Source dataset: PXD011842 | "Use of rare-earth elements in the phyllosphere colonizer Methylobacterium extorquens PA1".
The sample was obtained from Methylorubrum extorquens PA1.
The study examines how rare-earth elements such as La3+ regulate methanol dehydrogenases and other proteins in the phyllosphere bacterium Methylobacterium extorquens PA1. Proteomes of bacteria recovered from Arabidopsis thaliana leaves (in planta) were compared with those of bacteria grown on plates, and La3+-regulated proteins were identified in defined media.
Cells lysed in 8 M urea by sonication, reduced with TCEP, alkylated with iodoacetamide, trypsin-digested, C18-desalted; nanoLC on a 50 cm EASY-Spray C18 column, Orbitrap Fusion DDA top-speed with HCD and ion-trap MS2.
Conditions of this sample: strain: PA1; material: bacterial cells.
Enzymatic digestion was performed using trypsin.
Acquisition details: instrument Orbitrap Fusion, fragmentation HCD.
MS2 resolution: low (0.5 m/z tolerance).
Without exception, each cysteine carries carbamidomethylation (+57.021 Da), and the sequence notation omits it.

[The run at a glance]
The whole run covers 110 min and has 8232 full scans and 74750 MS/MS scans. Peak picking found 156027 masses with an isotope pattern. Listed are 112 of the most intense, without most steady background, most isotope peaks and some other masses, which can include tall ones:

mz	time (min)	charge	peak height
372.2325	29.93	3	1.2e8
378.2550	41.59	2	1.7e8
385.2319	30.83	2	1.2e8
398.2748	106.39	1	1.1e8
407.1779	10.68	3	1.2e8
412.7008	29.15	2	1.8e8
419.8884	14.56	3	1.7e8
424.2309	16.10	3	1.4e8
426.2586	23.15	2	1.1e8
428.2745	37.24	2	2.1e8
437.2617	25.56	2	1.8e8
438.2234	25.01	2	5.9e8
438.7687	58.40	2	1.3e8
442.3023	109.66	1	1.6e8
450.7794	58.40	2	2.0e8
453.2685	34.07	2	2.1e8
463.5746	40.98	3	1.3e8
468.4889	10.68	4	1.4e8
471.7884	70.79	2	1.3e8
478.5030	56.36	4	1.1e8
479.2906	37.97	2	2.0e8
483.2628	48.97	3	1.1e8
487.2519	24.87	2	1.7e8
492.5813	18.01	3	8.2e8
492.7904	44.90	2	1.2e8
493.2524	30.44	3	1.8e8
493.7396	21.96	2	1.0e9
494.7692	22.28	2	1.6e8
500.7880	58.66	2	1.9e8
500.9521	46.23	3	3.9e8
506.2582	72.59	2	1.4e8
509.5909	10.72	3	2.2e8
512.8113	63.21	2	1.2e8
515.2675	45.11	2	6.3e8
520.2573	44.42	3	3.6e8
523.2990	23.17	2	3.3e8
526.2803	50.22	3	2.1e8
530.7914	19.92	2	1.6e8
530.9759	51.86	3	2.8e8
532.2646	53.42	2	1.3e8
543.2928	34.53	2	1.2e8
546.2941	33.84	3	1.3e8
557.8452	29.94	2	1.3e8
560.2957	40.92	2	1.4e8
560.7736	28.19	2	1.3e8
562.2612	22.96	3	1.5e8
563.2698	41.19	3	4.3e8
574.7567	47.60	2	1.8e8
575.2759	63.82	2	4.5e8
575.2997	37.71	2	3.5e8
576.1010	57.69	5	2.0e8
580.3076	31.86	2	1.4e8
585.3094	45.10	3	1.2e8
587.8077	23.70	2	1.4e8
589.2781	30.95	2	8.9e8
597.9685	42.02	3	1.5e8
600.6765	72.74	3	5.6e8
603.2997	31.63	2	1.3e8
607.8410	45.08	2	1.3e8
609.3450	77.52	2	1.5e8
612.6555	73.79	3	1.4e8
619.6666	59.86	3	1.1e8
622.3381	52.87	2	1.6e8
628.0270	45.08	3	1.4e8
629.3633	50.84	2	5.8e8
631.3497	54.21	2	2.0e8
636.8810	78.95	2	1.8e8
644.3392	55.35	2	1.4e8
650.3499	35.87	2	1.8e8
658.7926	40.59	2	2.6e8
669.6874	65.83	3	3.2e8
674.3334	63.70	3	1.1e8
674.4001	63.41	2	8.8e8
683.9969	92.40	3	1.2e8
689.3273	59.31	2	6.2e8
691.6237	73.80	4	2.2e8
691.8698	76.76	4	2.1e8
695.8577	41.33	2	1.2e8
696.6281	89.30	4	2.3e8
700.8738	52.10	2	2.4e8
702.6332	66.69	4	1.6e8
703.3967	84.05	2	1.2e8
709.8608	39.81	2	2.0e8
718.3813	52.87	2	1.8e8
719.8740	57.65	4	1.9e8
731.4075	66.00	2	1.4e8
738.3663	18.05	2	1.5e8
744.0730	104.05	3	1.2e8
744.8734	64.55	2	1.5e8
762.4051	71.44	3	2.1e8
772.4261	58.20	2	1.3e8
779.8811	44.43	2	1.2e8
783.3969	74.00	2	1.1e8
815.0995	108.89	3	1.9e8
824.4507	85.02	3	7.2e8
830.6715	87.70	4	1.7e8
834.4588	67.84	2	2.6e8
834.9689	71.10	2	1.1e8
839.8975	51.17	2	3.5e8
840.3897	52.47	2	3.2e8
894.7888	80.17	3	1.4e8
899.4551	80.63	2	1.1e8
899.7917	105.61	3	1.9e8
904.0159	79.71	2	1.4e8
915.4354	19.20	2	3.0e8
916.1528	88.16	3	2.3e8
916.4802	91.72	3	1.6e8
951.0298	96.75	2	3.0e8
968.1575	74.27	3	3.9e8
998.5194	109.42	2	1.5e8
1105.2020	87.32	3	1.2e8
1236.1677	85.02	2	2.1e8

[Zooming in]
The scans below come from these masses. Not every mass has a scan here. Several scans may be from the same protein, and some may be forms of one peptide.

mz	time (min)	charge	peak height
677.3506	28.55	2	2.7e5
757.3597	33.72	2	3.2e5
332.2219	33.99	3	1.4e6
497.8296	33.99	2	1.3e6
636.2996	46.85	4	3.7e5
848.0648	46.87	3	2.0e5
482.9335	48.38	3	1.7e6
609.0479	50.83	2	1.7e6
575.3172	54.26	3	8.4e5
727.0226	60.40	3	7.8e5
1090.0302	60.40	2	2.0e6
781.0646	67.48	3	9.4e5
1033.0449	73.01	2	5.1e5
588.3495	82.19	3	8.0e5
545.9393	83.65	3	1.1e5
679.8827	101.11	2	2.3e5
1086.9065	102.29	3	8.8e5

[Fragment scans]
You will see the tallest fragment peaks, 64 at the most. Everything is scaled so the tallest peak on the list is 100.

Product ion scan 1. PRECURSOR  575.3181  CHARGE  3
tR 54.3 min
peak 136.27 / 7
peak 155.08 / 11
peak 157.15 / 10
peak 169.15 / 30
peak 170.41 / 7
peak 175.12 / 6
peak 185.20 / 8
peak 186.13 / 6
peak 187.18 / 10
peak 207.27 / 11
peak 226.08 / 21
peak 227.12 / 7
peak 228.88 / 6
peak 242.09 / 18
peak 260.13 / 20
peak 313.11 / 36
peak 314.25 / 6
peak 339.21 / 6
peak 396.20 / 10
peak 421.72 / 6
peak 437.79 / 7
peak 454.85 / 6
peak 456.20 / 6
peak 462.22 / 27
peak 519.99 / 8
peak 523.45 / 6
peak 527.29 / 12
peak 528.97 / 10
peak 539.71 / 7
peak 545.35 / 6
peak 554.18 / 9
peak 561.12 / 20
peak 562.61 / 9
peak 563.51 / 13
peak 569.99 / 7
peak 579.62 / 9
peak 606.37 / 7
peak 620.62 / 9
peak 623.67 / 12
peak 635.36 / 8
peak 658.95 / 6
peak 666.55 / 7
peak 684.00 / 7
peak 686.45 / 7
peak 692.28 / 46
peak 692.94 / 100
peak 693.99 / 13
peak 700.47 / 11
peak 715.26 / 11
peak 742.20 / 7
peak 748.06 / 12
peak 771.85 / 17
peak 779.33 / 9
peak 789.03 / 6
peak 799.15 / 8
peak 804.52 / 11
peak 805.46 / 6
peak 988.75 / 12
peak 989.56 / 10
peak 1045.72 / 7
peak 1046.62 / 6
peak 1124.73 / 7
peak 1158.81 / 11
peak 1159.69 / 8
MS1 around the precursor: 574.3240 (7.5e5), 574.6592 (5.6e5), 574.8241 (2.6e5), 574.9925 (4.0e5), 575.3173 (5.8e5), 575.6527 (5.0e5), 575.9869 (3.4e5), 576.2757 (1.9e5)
Leading candidate: SGPVPQLGPSPGFKDLK - high, 98%
From: MaoC-like domain-containing protein (TK0001_3408, A0A2N9AS62, Methylorubrum extorquens)
Assigned peaks: 260.13 -> y2, 804.52 -> y7, 988.75 -> y9, 1045.72 -> y10, 523.45 -> y10++, 1158.81 -> y11, 692.28 -> y13++, 462.22 -> y13+++, 742.20 -> y14++, 242.09 -> b3, 528.97 -> b12-H2O++, 666.55 -> b14-H2O++, 313.11 -> a4, 805.46 -> y7 iso1, 1159.69 -> y11 iso1

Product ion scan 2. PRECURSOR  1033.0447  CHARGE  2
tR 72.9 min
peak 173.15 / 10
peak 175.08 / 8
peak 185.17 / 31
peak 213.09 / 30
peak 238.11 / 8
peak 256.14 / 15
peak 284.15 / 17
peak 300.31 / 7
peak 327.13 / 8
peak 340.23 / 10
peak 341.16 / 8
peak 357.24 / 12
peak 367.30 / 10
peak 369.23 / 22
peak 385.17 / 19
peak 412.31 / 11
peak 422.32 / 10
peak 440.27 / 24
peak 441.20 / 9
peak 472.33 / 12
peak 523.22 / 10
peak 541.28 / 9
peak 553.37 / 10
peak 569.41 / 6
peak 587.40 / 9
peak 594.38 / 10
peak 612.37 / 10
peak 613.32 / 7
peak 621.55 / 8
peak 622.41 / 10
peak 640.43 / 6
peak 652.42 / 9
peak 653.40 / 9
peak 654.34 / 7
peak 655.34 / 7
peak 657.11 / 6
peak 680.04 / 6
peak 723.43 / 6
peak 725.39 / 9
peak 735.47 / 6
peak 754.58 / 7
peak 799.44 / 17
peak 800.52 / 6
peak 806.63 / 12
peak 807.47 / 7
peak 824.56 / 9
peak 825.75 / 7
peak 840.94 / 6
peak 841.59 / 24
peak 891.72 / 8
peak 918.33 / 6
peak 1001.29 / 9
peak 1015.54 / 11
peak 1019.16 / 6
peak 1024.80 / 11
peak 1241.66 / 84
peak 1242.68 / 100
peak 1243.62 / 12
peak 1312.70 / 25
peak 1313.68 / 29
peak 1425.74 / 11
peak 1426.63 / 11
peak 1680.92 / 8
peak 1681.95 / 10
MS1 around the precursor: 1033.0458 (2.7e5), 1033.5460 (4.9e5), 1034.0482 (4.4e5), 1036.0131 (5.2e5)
Leading candidate: LVATPSALAPESEPDDLIAR - high, 99%
From: Polysaccharide biosynthesis protein (KEC54_11645, A0A2N9AT10, Methylorubrum extorquens)
Assigned peaks: 175.08 -> y1, 472.33 -> y4, 587.40 -> y5, 799.44 -> y7, 1015.54 -> y9, 1241.66 -> y11, 621.55 -> y11++, 1312.70 -> y12, 657.11 -> y12++, 1425.74 -> y13, 1680.92 -> y16, 840.94 -> y16++, 891.72 -> y17++, 213.09 -> b2, 284.15 -> b3, 385.17 -> b4, 640.43 -> b7, 824.56 -> b9, 367.30 -> b4-H2O, 622.41 -> b7-H2O, 735.47 -> b8-H2O, 806.63 -> b9-H2O, 185.17 -> a2, 256.14 -> a3, 357.24 -> a4, 541.28 -> a6, 612.37 -> a7, 725.39 -> a8, 800.52 -> y7 iso1, 1426.63 -> y13 iso1

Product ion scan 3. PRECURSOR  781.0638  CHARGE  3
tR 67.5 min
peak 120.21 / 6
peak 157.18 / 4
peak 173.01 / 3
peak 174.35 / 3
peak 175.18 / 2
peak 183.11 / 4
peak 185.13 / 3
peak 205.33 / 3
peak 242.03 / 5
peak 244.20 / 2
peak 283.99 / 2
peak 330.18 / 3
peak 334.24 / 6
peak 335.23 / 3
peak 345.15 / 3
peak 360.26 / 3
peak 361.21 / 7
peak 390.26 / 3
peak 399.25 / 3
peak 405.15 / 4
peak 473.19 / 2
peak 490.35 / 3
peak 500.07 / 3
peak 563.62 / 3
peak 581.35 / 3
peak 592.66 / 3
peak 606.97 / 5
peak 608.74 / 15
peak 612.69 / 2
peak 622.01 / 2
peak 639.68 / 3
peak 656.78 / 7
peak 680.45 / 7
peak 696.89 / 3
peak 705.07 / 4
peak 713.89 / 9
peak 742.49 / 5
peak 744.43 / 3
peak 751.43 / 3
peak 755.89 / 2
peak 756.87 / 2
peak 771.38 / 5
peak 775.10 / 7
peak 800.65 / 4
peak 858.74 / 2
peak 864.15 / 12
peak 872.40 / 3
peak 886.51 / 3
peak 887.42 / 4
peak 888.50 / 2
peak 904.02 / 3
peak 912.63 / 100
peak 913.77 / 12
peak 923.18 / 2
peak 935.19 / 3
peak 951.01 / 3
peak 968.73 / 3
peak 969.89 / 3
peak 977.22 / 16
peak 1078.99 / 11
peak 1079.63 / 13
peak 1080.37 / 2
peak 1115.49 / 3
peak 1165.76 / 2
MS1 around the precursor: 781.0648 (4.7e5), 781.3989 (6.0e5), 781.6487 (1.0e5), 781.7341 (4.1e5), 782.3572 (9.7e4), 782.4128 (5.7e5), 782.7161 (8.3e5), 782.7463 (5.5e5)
Leading candidate: LAGFEPGEDIEIQVTGARPGER - high, 99%
From: Polysaccharide biosynthesis protein (KEC54_11645, A0A2N9AT10, Methylorubrum extorquens)
Assigned peaks: 361.21 -> y3, 742.49 -> y7, 864.15 -> y16++, 912.63 -> y17++, 608.74 -> y17+++, 977.22 -> y18++, 1078.99 -> y20++, 185.13 -> b2, 242.03 -> b3, 713.89 -> y13++ or y20-H2O+++, 120.21 -> F immonium

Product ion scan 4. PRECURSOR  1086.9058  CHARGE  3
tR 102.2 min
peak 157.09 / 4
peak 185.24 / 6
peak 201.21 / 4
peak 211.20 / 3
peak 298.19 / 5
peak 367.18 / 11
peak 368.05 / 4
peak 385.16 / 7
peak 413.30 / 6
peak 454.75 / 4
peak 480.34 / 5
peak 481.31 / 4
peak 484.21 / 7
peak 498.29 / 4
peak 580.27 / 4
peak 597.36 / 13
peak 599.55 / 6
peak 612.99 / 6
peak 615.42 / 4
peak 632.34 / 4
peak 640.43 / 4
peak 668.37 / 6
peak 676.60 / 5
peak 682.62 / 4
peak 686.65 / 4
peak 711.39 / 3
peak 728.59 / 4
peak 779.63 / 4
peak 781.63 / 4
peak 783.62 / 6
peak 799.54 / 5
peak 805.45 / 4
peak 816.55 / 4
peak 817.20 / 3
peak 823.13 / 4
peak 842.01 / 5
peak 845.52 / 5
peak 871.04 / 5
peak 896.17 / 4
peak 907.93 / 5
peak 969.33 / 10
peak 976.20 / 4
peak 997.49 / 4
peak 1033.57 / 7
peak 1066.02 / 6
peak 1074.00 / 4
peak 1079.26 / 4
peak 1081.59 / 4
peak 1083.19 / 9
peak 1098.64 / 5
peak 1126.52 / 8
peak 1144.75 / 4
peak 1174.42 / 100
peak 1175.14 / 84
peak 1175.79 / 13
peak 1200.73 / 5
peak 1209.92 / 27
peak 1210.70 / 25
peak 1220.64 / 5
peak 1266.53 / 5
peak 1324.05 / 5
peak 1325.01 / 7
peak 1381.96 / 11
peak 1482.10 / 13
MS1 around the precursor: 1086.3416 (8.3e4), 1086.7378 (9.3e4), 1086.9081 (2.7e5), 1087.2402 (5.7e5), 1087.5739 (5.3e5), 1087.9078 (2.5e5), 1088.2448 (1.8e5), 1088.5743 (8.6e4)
Leading candidate: ALLSLDDLAPGQEYAAGPITVSRDELVAFAR - fairly high, 90%
From: MaoC-like domain-containing protein (TK0001_3408, A0A2N9AS62, Methylorubrum extorquens)
Assigned peaks: 676.60 -> y6, 805.45 -> y7, 1174.42 -> y22++, 1209.92 -> y23++, 185.24 -> b2, 298.19 -> b3, 385.16 -> b4, 498.29 -> b5, 728.59 -> b7, 779.63 -> b15++, 367.18 -> b4-H2O, 480.34 -> b5-H2O, 1083.19 -> b22-H2O++

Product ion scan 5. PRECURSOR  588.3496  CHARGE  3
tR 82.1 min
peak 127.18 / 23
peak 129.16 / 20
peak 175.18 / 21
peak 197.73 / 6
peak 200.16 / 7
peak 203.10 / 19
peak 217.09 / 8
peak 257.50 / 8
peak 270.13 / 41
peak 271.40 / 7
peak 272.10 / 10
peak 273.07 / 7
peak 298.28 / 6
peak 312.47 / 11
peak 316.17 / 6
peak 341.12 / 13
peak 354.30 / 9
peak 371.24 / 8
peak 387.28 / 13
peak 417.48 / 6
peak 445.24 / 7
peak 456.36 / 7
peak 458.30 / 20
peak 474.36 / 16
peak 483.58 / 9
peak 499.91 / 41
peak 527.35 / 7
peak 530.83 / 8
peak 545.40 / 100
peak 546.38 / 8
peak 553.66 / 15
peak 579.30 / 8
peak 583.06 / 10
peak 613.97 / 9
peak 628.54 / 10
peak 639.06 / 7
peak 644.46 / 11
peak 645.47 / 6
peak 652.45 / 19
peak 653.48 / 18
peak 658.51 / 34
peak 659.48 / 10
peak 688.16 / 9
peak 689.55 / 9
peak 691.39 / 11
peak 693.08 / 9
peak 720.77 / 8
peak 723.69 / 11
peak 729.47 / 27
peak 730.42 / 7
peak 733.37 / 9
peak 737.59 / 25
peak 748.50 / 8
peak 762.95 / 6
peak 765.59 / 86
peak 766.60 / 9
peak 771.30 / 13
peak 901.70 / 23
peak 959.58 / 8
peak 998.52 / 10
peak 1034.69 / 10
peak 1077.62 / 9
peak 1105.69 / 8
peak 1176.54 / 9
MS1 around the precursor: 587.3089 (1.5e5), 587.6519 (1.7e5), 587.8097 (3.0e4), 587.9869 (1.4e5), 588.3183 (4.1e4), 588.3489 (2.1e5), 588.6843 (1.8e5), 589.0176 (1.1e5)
Leading candidate: WLRPVLPGDALSAVIR - high, 99%
From: a variant or close relative of MaoC-like domain-containing protein (TK0001_3408, A0A2N9AS62, Methylorubrum extorquens)
Assigned peaks: 175.18 -> y1, 387.28 -> y3, 458.30 -> y4, 545.40 -> y5, 658.51 -> y6, 729.47 -> y7, 998.52 -> y10, 499.91 -> y10++, 456.36 -> b3, 652.45 -> b5, 765.59 -> b6, 1034.69 -> b9, 1105.69 -> b10, 553.66 -> b10++, 270.13 -> y2-H2O, 527.35 -> y5-H2O, 723.69 -> y14-H2O++, 748.50 -> b6-NH3, 644.46 -> b12-H2O++, 737.59 -> a6, 546.38 -> y5 iso1, 659.48 -> y6 iso1, 730.42 -> y7 iso1, 766.60 -> b6 iso1

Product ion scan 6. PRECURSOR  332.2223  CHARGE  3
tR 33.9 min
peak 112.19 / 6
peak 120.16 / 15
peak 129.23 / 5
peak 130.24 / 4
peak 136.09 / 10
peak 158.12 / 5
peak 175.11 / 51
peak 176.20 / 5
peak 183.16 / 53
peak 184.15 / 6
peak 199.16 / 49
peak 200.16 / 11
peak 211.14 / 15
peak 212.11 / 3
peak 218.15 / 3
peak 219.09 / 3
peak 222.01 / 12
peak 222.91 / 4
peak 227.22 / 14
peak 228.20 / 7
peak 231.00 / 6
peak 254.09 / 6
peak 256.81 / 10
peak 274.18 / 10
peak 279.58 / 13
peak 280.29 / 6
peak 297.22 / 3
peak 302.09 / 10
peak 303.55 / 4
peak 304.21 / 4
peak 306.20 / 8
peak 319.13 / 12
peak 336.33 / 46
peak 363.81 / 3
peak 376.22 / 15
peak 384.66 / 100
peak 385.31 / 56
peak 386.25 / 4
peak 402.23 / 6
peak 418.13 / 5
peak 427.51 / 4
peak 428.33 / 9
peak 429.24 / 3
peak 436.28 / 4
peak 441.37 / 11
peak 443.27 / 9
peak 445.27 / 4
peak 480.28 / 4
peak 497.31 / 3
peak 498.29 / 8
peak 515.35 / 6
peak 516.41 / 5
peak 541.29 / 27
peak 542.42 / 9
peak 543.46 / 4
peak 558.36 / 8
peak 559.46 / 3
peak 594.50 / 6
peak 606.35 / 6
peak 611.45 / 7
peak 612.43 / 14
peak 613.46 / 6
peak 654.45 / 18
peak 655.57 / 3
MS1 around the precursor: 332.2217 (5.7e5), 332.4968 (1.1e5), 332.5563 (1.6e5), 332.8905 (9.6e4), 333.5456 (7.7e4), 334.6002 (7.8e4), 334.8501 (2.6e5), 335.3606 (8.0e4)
Leading candidate: ILPIINRR - high, 99%
From: HPr family phosphocarrier protein (BK022_20450, A0A1S1P253, Methylorubrum extorquens)
Assigned peaks: 175.11 -> y1, 445.27 -> y3, 558.36 -> y4, 279.58 -> y4++, 336.33 -> y5++, 384.66 -> y6++, 441.37 -> y7++, 227.22 -> b2, 428.33 -> y3-NH3, 541.29 -> y4-NH3, 654.45 -> y5-NH3, 199.16 -> a2, 429.24 -> y3-NH3 iso1, 542.42 -> y4-NH3 iso1, 559.46 -> y4 iso1, 655.57 -> y5-NH3 iso1

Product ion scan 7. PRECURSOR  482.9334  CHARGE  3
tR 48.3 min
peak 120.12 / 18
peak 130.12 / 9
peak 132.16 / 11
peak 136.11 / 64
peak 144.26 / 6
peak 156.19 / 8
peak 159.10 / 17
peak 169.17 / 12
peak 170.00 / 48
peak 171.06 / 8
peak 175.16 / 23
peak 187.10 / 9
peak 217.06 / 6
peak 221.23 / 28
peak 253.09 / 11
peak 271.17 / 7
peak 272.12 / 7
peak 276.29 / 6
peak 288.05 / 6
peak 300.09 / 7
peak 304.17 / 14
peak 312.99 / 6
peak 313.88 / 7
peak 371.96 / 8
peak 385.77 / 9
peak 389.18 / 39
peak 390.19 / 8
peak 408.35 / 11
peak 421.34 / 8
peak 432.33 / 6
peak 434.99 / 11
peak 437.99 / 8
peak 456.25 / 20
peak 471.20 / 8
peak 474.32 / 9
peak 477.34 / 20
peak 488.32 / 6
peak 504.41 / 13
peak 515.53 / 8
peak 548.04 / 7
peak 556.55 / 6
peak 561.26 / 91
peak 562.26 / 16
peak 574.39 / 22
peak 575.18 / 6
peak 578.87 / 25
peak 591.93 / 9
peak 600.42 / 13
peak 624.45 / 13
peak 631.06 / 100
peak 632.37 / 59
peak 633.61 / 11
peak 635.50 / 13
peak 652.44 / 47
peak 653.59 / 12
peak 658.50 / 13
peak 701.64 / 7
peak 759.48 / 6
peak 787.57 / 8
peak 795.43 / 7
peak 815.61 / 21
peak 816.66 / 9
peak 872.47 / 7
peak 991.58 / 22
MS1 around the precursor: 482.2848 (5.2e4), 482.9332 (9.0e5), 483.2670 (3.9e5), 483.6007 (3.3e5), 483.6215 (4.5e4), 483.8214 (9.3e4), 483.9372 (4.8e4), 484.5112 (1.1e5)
Leading candidate: WLRPVYAGDTIR - high, 99%
From: MaoC-like domain-containing protein (TK0001_3408, A0A2N9AS62, Methylorubrum extorquens)
Assigned peaks: 175.16 -> y1, 288.05 -> y2, 389.18 -> y3, 504.41 -> y4, 561.26 -> y5, 632.37 -> y6, 795.43 -> y7, 991.58 -> y9, 574.39 -> y10++, 631.06 -> y11++, 300.09 -> b2, 456.25 -> b3, 652.44 -> b5, 815.61 -> b6, 408.35 -> b6++, 271.17 -> y2-NH3, 635.50 -> b5-NH3, 434.99 -> b7-H2O++, 272.12 -> a2, 624.45 -> a5, 477.34 -> precursor-H2O+++, 136.11 -> Y immonium, 159.10 -> W immonium, 390.19 -> y3 iso1, 562.26 -> y5 iso1, 653.59 -> b5 iso1, 816.66 -> b6 iso1

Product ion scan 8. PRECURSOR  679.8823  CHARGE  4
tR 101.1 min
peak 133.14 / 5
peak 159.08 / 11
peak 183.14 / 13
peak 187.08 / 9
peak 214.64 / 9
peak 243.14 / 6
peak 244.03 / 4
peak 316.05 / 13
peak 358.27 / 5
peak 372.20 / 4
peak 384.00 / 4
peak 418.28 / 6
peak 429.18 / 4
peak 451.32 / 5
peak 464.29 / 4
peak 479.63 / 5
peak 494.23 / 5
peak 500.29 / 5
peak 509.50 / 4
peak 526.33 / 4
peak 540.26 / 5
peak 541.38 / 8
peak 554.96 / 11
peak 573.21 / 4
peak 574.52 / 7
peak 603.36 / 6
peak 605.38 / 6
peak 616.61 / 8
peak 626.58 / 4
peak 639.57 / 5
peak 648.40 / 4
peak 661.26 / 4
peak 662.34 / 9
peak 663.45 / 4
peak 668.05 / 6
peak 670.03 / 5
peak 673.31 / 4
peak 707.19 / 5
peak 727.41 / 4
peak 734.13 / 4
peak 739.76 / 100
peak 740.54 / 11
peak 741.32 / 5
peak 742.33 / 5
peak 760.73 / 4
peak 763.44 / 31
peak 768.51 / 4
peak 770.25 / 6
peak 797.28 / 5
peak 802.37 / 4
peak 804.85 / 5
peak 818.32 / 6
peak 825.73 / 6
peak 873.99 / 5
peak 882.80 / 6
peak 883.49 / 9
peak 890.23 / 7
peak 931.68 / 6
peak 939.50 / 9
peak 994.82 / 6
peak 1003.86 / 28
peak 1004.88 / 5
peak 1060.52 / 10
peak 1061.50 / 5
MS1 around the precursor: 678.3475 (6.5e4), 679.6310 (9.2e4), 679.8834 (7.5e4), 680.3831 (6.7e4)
Leading candidate: DAELAPLEIEDLLLRPTVAIDRPR isolated at M+1 - high, 99%
From: Polysaccharide biosynthesis protein (KEC54_11645, A0A2N9AT10, Methylorubrum extorquens)
Assigned peaks: 214.64 -> y3++, 727.41 -> y6, 939.50 -> y16++, 1003.86 -> y17++, 1060.52 -> y18++, 739.76 -> y19+++, 763.44 -> y20+++, 187.08 -> b2, 316.05 -> b3, 429.18 -> b4, 500.29 -> b5, 768.51 -> b14++, 159.08 -> a2

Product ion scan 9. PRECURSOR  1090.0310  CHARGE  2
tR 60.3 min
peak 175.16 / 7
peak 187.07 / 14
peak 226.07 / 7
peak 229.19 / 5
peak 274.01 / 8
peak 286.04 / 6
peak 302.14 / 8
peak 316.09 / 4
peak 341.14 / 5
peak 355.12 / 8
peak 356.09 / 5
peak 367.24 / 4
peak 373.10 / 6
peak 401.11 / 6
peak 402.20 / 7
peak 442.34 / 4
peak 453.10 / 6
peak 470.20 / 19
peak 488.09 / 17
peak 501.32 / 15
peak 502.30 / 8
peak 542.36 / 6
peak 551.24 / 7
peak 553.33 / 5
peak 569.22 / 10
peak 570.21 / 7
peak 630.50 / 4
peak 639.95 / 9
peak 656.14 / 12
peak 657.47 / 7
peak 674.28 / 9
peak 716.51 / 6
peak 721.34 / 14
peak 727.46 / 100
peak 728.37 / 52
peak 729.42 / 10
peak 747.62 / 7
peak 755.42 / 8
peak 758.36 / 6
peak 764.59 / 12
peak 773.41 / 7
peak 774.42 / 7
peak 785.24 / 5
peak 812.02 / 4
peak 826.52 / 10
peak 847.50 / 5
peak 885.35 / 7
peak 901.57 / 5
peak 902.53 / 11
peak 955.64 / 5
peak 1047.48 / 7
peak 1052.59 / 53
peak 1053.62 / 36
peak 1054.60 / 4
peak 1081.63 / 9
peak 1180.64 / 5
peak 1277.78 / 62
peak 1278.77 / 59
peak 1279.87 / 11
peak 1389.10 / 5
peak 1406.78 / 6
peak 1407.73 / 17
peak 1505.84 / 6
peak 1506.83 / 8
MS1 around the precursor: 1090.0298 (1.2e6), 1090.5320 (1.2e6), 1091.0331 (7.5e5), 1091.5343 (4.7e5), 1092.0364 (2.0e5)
Leading candidate: GESVDGEVEPQPEVPEGGLVR - high, 99%
From: HPr family phosphocarrier protein (BK022_20450, A0A1S1P253, Methylorubrum extorquens)
Assigned peaks: 175.16 -> y1, 501.32 -> y5, 727.46 -> y7, 826.52 -> y8, 955.64 -> y9, 1052.59 -> y10, 1180.64 -> y11, 1277.78 -> y12, 1406.78 -> y13, 1505.84 -> y14, 187.07 -> b2, 373.10 -> b4, 488.09 -> b5, 674.28 -> b7, 773.41 -> b8, 902.53 -> b9, 355.12 -> b4-H2O, 470.20 -> b5-H2O, 656.14 -> b7-H2O, 755.42 -> b8-H2O, 885.35 -> b9-NH3, 728.37 -> y7 iso1, 1053.62 -> y10 iso1, 1278.77 -> y12 iso1

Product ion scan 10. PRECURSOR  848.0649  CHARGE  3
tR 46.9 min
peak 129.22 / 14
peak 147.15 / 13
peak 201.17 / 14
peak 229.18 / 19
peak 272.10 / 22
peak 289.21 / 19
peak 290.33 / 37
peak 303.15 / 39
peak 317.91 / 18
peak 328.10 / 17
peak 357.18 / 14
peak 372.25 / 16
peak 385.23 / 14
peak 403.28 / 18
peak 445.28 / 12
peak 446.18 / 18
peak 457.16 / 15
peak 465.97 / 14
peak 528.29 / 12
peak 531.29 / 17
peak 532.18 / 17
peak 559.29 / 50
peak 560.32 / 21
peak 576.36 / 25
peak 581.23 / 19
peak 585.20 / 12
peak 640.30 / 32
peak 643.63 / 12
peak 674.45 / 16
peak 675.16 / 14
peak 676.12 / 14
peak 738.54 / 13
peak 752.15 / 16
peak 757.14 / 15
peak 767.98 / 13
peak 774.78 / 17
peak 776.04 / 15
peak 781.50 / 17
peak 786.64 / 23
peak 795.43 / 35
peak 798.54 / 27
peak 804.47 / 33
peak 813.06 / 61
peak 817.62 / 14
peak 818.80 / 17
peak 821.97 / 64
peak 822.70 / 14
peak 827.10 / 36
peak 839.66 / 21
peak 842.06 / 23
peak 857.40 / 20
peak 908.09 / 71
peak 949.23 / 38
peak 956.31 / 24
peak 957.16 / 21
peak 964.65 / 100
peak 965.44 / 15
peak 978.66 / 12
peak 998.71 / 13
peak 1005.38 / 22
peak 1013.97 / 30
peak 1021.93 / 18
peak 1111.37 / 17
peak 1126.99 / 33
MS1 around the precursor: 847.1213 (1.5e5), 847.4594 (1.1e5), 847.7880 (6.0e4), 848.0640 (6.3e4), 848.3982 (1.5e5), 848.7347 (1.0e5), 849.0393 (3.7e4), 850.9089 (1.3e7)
Leading candidate: EASDLVLTAASHADAEGRGDTGDQR - high, 99%
From: Polysaccharide biosynthesis protein (KEC54_11645, A0A2N9AT10, Methylorubrum extorquens)
Assigned peaks: 303.15 -> y2, 576.36 -> y5, 581.23 -> y11++, 674.45 -> y13++, 786.64 -> y15++, 821.97 -> y16++, 857.40 -> y17++, 908.09 -> y18++, 964.65 -> y19++, 643.63 -> y19+++, 1013.97 -> y20++, 781.50 -> y23+++, 201.17 -> b2, 403.28 -> b4, 457.16 -> y4-H2O, 559.29 -> y5-NH3, 385.23 -> b4-H2O, 560.32 -> y5-NH3 iso1

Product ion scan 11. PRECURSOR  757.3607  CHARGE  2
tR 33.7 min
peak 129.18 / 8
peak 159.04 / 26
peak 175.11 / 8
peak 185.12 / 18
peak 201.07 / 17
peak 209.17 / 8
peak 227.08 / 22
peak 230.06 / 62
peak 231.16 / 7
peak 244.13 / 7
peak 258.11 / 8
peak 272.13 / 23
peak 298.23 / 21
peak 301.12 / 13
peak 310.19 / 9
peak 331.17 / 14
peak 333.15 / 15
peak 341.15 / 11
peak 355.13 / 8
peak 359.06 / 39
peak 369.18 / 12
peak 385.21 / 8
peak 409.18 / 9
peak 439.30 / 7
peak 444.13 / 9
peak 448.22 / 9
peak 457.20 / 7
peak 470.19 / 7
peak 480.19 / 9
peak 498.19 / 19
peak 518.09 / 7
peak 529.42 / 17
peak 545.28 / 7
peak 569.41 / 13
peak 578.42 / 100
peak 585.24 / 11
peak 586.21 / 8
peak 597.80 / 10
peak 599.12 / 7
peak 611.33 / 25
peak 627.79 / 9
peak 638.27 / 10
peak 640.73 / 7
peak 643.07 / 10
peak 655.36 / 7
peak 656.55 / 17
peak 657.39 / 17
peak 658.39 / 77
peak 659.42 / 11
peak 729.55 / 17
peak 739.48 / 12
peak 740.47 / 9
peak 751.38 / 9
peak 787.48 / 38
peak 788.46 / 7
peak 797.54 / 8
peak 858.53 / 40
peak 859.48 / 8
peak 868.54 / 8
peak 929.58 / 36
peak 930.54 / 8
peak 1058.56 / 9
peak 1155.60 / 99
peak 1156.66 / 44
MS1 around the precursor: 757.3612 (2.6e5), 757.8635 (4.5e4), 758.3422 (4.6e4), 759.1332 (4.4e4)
Leading candidate: TGAEPEAAEPIDSAR - high, 99%
From: LuxR family transcriptional regulator (KEC54_17170, A0AAX3WA39, Methylorubrum extorquens)
Assigned peaks: 175.11 -> y1, 333.15 -> y3, 448.22 -> y4, 658.39 -> y6, 787.48 -> y7, 858.53 -> y8, 929.58 -> y9, 1058.56 -> y10, 1155.60 -> y11, 578.42 -> y11++, 643.07 -> y12++, 159.04 -> b2, 230.06 -> b3, 359.06 -> b4, 585.24 -> b6, 385.21 -> y7-H2O++, 341.15 -> b4-H2O, 439.30 -> b5-NH3, 638.27 -> b7-H2O, 331.17 -> a4, 659.42 -> y6 iso1, 788.46 -> y7 iso1, 859.48 -> y8 iso1, 930.54 -> y9 iso1, 1156.66 -> y11 iso1

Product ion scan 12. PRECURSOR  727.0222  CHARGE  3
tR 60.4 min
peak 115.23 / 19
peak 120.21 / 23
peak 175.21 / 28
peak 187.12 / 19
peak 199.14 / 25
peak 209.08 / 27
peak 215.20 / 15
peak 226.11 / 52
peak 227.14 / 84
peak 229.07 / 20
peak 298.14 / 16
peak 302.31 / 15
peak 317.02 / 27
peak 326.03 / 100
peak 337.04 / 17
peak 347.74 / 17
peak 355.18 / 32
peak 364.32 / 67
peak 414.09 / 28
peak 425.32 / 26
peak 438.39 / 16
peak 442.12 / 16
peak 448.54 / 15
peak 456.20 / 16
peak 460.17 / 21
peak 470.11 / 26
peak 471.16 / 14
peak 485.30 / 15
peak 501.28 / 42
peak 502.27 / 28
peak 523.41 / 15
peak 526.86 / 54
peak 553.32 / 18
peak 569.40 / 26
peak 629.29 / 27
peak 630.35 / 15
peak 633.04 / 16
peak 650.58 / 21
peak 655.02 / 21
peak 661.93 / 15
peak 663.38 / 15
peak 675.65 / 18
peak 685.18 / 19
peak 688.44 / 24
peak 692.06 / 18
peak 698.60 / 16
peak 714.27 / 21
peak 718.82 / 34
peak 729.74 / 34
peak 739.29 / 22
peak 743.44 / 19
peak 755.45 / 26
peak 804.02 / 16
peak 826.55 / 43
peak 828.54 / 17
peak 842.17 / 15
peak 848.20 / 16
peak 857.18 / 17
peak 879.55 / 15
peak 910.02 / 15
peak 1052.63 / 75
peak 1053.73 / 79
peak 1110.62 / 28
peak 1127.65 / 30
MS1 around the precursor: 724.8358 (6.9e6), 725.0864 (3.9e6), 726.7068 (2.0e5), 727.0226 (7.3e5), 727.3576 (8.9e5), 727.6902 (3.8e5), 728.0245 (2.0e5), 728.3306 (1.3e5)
Same neutral mass as scan 9, at another charge and at about the same time. The peaks in common include scan 9's b2, y1, y5, y8 and y10.
Leading candidate: GESVDGEVEPQPEVPEGGLVR - fairly high, 90%
From: HPr family phosphocarrier protein (BK022_20450, A0A1S1P253, Methylorubrum extorquens)
Assigned peaks: 175.21 -> y1, 501.28 -> y5, 364.32 -> y7++, 826.55 -> y8, 1052.63 -> y10, 526.86 -> y10++, 187.12 -> b2, 1127.65 -> b11, 355.18 -> b4-H2O, 755.45 -> b8-H2O

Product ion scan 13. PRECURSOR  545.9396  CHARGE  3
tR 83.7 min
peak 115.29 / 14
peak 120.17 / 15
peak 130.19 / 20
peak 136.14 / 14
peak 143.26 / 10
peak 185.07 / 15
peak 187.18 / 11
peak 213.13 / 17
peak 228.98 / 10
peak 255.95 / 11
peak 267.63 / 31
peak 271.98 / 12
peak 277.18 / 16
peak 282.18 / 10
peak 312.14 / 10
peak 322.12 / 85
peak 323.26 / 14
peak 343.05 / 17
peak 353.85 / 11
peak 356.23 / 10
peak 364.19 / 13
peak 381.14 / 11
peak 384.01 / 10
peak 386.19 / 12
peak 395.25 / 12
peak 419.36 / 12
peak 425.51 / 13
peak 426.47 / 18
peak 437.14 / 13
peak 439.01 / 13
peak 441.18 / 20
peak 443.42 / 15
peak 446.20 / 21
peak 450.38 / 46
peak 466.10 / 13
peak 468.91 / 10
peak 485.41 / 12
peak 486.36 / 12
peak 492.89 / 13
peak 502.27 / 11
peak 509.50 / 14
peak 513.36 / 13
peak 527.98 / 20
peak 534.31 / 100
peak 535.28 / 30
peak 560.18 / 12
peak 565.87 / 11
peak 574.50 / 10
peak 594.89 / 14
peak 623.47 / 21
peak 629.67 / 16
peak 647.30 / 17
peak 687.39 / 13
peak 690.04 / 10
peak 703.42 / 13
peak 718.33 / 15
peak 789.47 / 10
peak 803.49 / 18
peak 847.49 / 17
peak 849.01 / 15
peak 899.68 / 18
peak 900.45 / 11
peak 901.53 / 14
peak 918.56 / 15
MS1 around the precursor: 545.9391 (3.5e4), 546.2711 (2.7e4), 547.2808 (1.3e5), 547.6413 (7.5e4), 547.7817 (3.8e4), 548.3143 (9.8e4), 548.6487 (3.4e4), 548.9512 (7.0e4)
Leading candidate: AAAEAVFEEAIPDFR - high, 99%
From: Polysaccharide biosynthesis protein (KEC54_11645, A0A2N9AT10, Methylorubrum extorquens)
Assigned peaks: 322.12 -> y2, 437.14 -> y3, 534.31 -> y4, 267.63 -> y4++, 718.33 -> y6, 847.49 -> y7, 343.05 -> b4, 513.36 -> b6, 789.47 -> b8, 395.25 -> b8++, 386.19 -> b8-H2O++ or a5, 647.30 -> y5 or y11++, 120.17 -> F immonium, 535.28 -> y4 iso1

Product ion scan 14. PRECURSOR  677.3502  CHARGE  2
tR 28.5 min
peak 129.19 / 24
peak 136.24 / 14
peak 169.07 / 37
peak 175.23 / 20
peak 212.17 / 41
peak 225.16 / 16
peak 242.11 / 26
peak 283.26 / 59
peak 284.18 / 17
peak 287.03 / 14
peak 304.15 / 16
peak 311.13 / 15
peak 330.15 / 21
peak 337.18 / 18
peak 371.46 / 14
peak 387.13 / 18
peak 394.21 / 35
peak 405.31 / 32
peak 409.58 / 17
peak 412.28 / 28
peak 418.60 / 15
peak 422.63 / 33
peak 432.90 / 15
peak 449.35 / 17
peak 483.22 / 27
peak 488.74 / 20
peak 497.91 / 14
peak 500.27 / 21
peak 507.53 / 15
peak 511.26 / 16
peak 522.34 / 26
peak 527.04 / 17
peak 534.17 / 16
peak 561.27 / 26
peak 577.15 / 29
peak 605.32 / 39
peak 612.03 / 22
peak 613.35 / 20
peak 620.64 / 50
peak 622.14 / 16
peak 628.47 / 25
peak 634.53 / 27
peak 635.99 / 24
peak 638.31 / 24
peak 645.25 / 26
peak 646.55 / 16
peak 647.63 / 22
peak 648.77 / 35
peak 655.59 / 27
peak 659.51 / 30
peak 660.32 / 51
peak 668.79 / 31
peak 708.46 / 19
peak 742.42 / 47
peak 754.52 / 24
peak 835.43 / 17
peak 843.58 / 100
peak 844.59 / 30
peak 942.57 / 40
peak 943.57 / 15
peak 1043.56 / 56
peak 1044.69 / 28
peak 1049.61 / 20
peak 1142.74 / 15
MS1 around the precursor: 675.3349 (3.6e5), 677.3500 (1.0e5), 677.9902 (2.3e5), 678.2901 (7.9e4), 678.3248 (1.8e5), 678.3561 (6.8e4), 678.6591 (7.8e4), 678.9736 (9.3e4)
Leading candidate: GGPVTVTHAEMVR - high, 99%
From: Polysaccharide biosynthesis protein (KEC54_11645, A0A2N9AT10, Methylorubrum extorquens)
Assigned peaks: 175.23 -> y1, 405.31 -> y3, 605.32 -> y5, 742.42 -> y6, 843.58 -> y7, 422.63 -> y7++, 942.57 -> y8, 1043.56 -> y9, 522.34 -> y9++, 1142.74 -> y10, 620.64 -> y11++, 648.77 -> y12++, 212.17 -> b3, 311.13 -> b4, 412.28 -> b5, 511.26 -> b6, 394.21 -> b5-H2O, 283.26 -> a4, 668.79 -> precursor-H2O++, 844.59 -> y7 iso1, 943.57 -> y8 iso1, 1044.69 -> y9 iso1

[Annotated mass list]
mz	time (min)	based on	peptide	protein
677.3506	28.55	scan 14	GGPVTVTHAEMVR	Polysaccharide biosynthesis protein (A0A2N9AT10)
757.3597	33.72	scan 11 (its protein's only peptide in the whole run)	TGAEPEAAEPIDSAR	LuxR family transcriptional regulator (A0AAX3WA39) (rests on one peptide)
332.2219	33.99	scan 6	ILPIINRR	HPr family phosphocarrier protein (A0A1S1P253)
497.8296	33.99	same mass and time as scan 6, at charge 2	ILPIINRR	HPr family phosphocarrier protein (A0A1S1P253)
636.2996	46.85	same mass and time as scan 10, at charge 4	EASDLVLTAASHADAEGRGDTGDQR	Polysaccharide biosynthesis protein (A0A2N9AT10)
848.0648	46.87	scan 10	EASDLVLTAASHADAEGRGDTGDQR	Polysaccharide biosynthesis protein (A0A2N9AT10)
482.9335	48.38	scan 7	WLRPVYAGDTIR	MaoC-like domain-containing protein (A0A2N9AS62)
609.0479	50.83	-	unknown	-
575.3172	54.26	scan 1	SGPVPQLGPSPGFKDLK	MaoC-like domain-containing protein (A0A2N9AS62)
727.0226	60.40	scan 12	GESVDGEVEPQPEVPEGGLVR	HPr family phosphocarrier protein (A0A1S1P253)
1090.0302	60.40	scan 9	GESVDGEVEPQPEVPEGGLVR	HPr family phosphocarrier protein (A0A1S1P253)
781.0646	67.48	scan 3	LAGFEPGEDIEIQVTGARPGER	Polysaccharide biosynthesis protein (A0A2N9AT10)
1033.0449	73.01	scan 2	LVATPSALAPESEPDDLIAR	Polysaccharide biosynthesis protein (A0A2N9AT10)
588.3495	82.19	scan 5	WLRPVLPGDALSAVIR	a variant or close relative of MaoC-like domain-containing protein (A0A2N9AS62)
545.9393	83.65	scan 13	AAAEAVFEEAIPDFR	Polysaccharide biosynthesis protein (A0A2N9AT10)
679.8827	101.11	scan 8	DAELAPLEIEDLLLRPTVAIDRPR isolated at M+1	Polysaccharide biosynthesis protein (A0A2N9AT10)
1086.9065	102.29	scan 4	ALLSLDDLAPGQEYAAGPITVSRDELVAFAR	MaoC-like domain-containing protein (A0A2N9AS62)

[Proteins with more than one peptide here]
- Scans 1, 4, 5 and 7: 4 peptides of MaoC-like domain-containing protein (TK0001_3408, A0A2N9AS62, Methylorubrum extorquens) or of its close relatives.
- Scans 2, 3, 8, 10, 13 and 14: 6 peptides of Polysaccharide biosynthesis protein (KEC54_11645, A0A2N9AT10, Methylorubrum extorquens). These scans cover residues 221-240, 260-283, 478-490, 497-521, 545-566 and 617-631 of its 657 residues.
- Scans 6, 9 and 12: 2 peptides of HPr family phosphocarrier protein (BK022_20450, A0A1S1P253, Methylorubrum extorquens). These scans cover residues 2-30 of its 107 residues.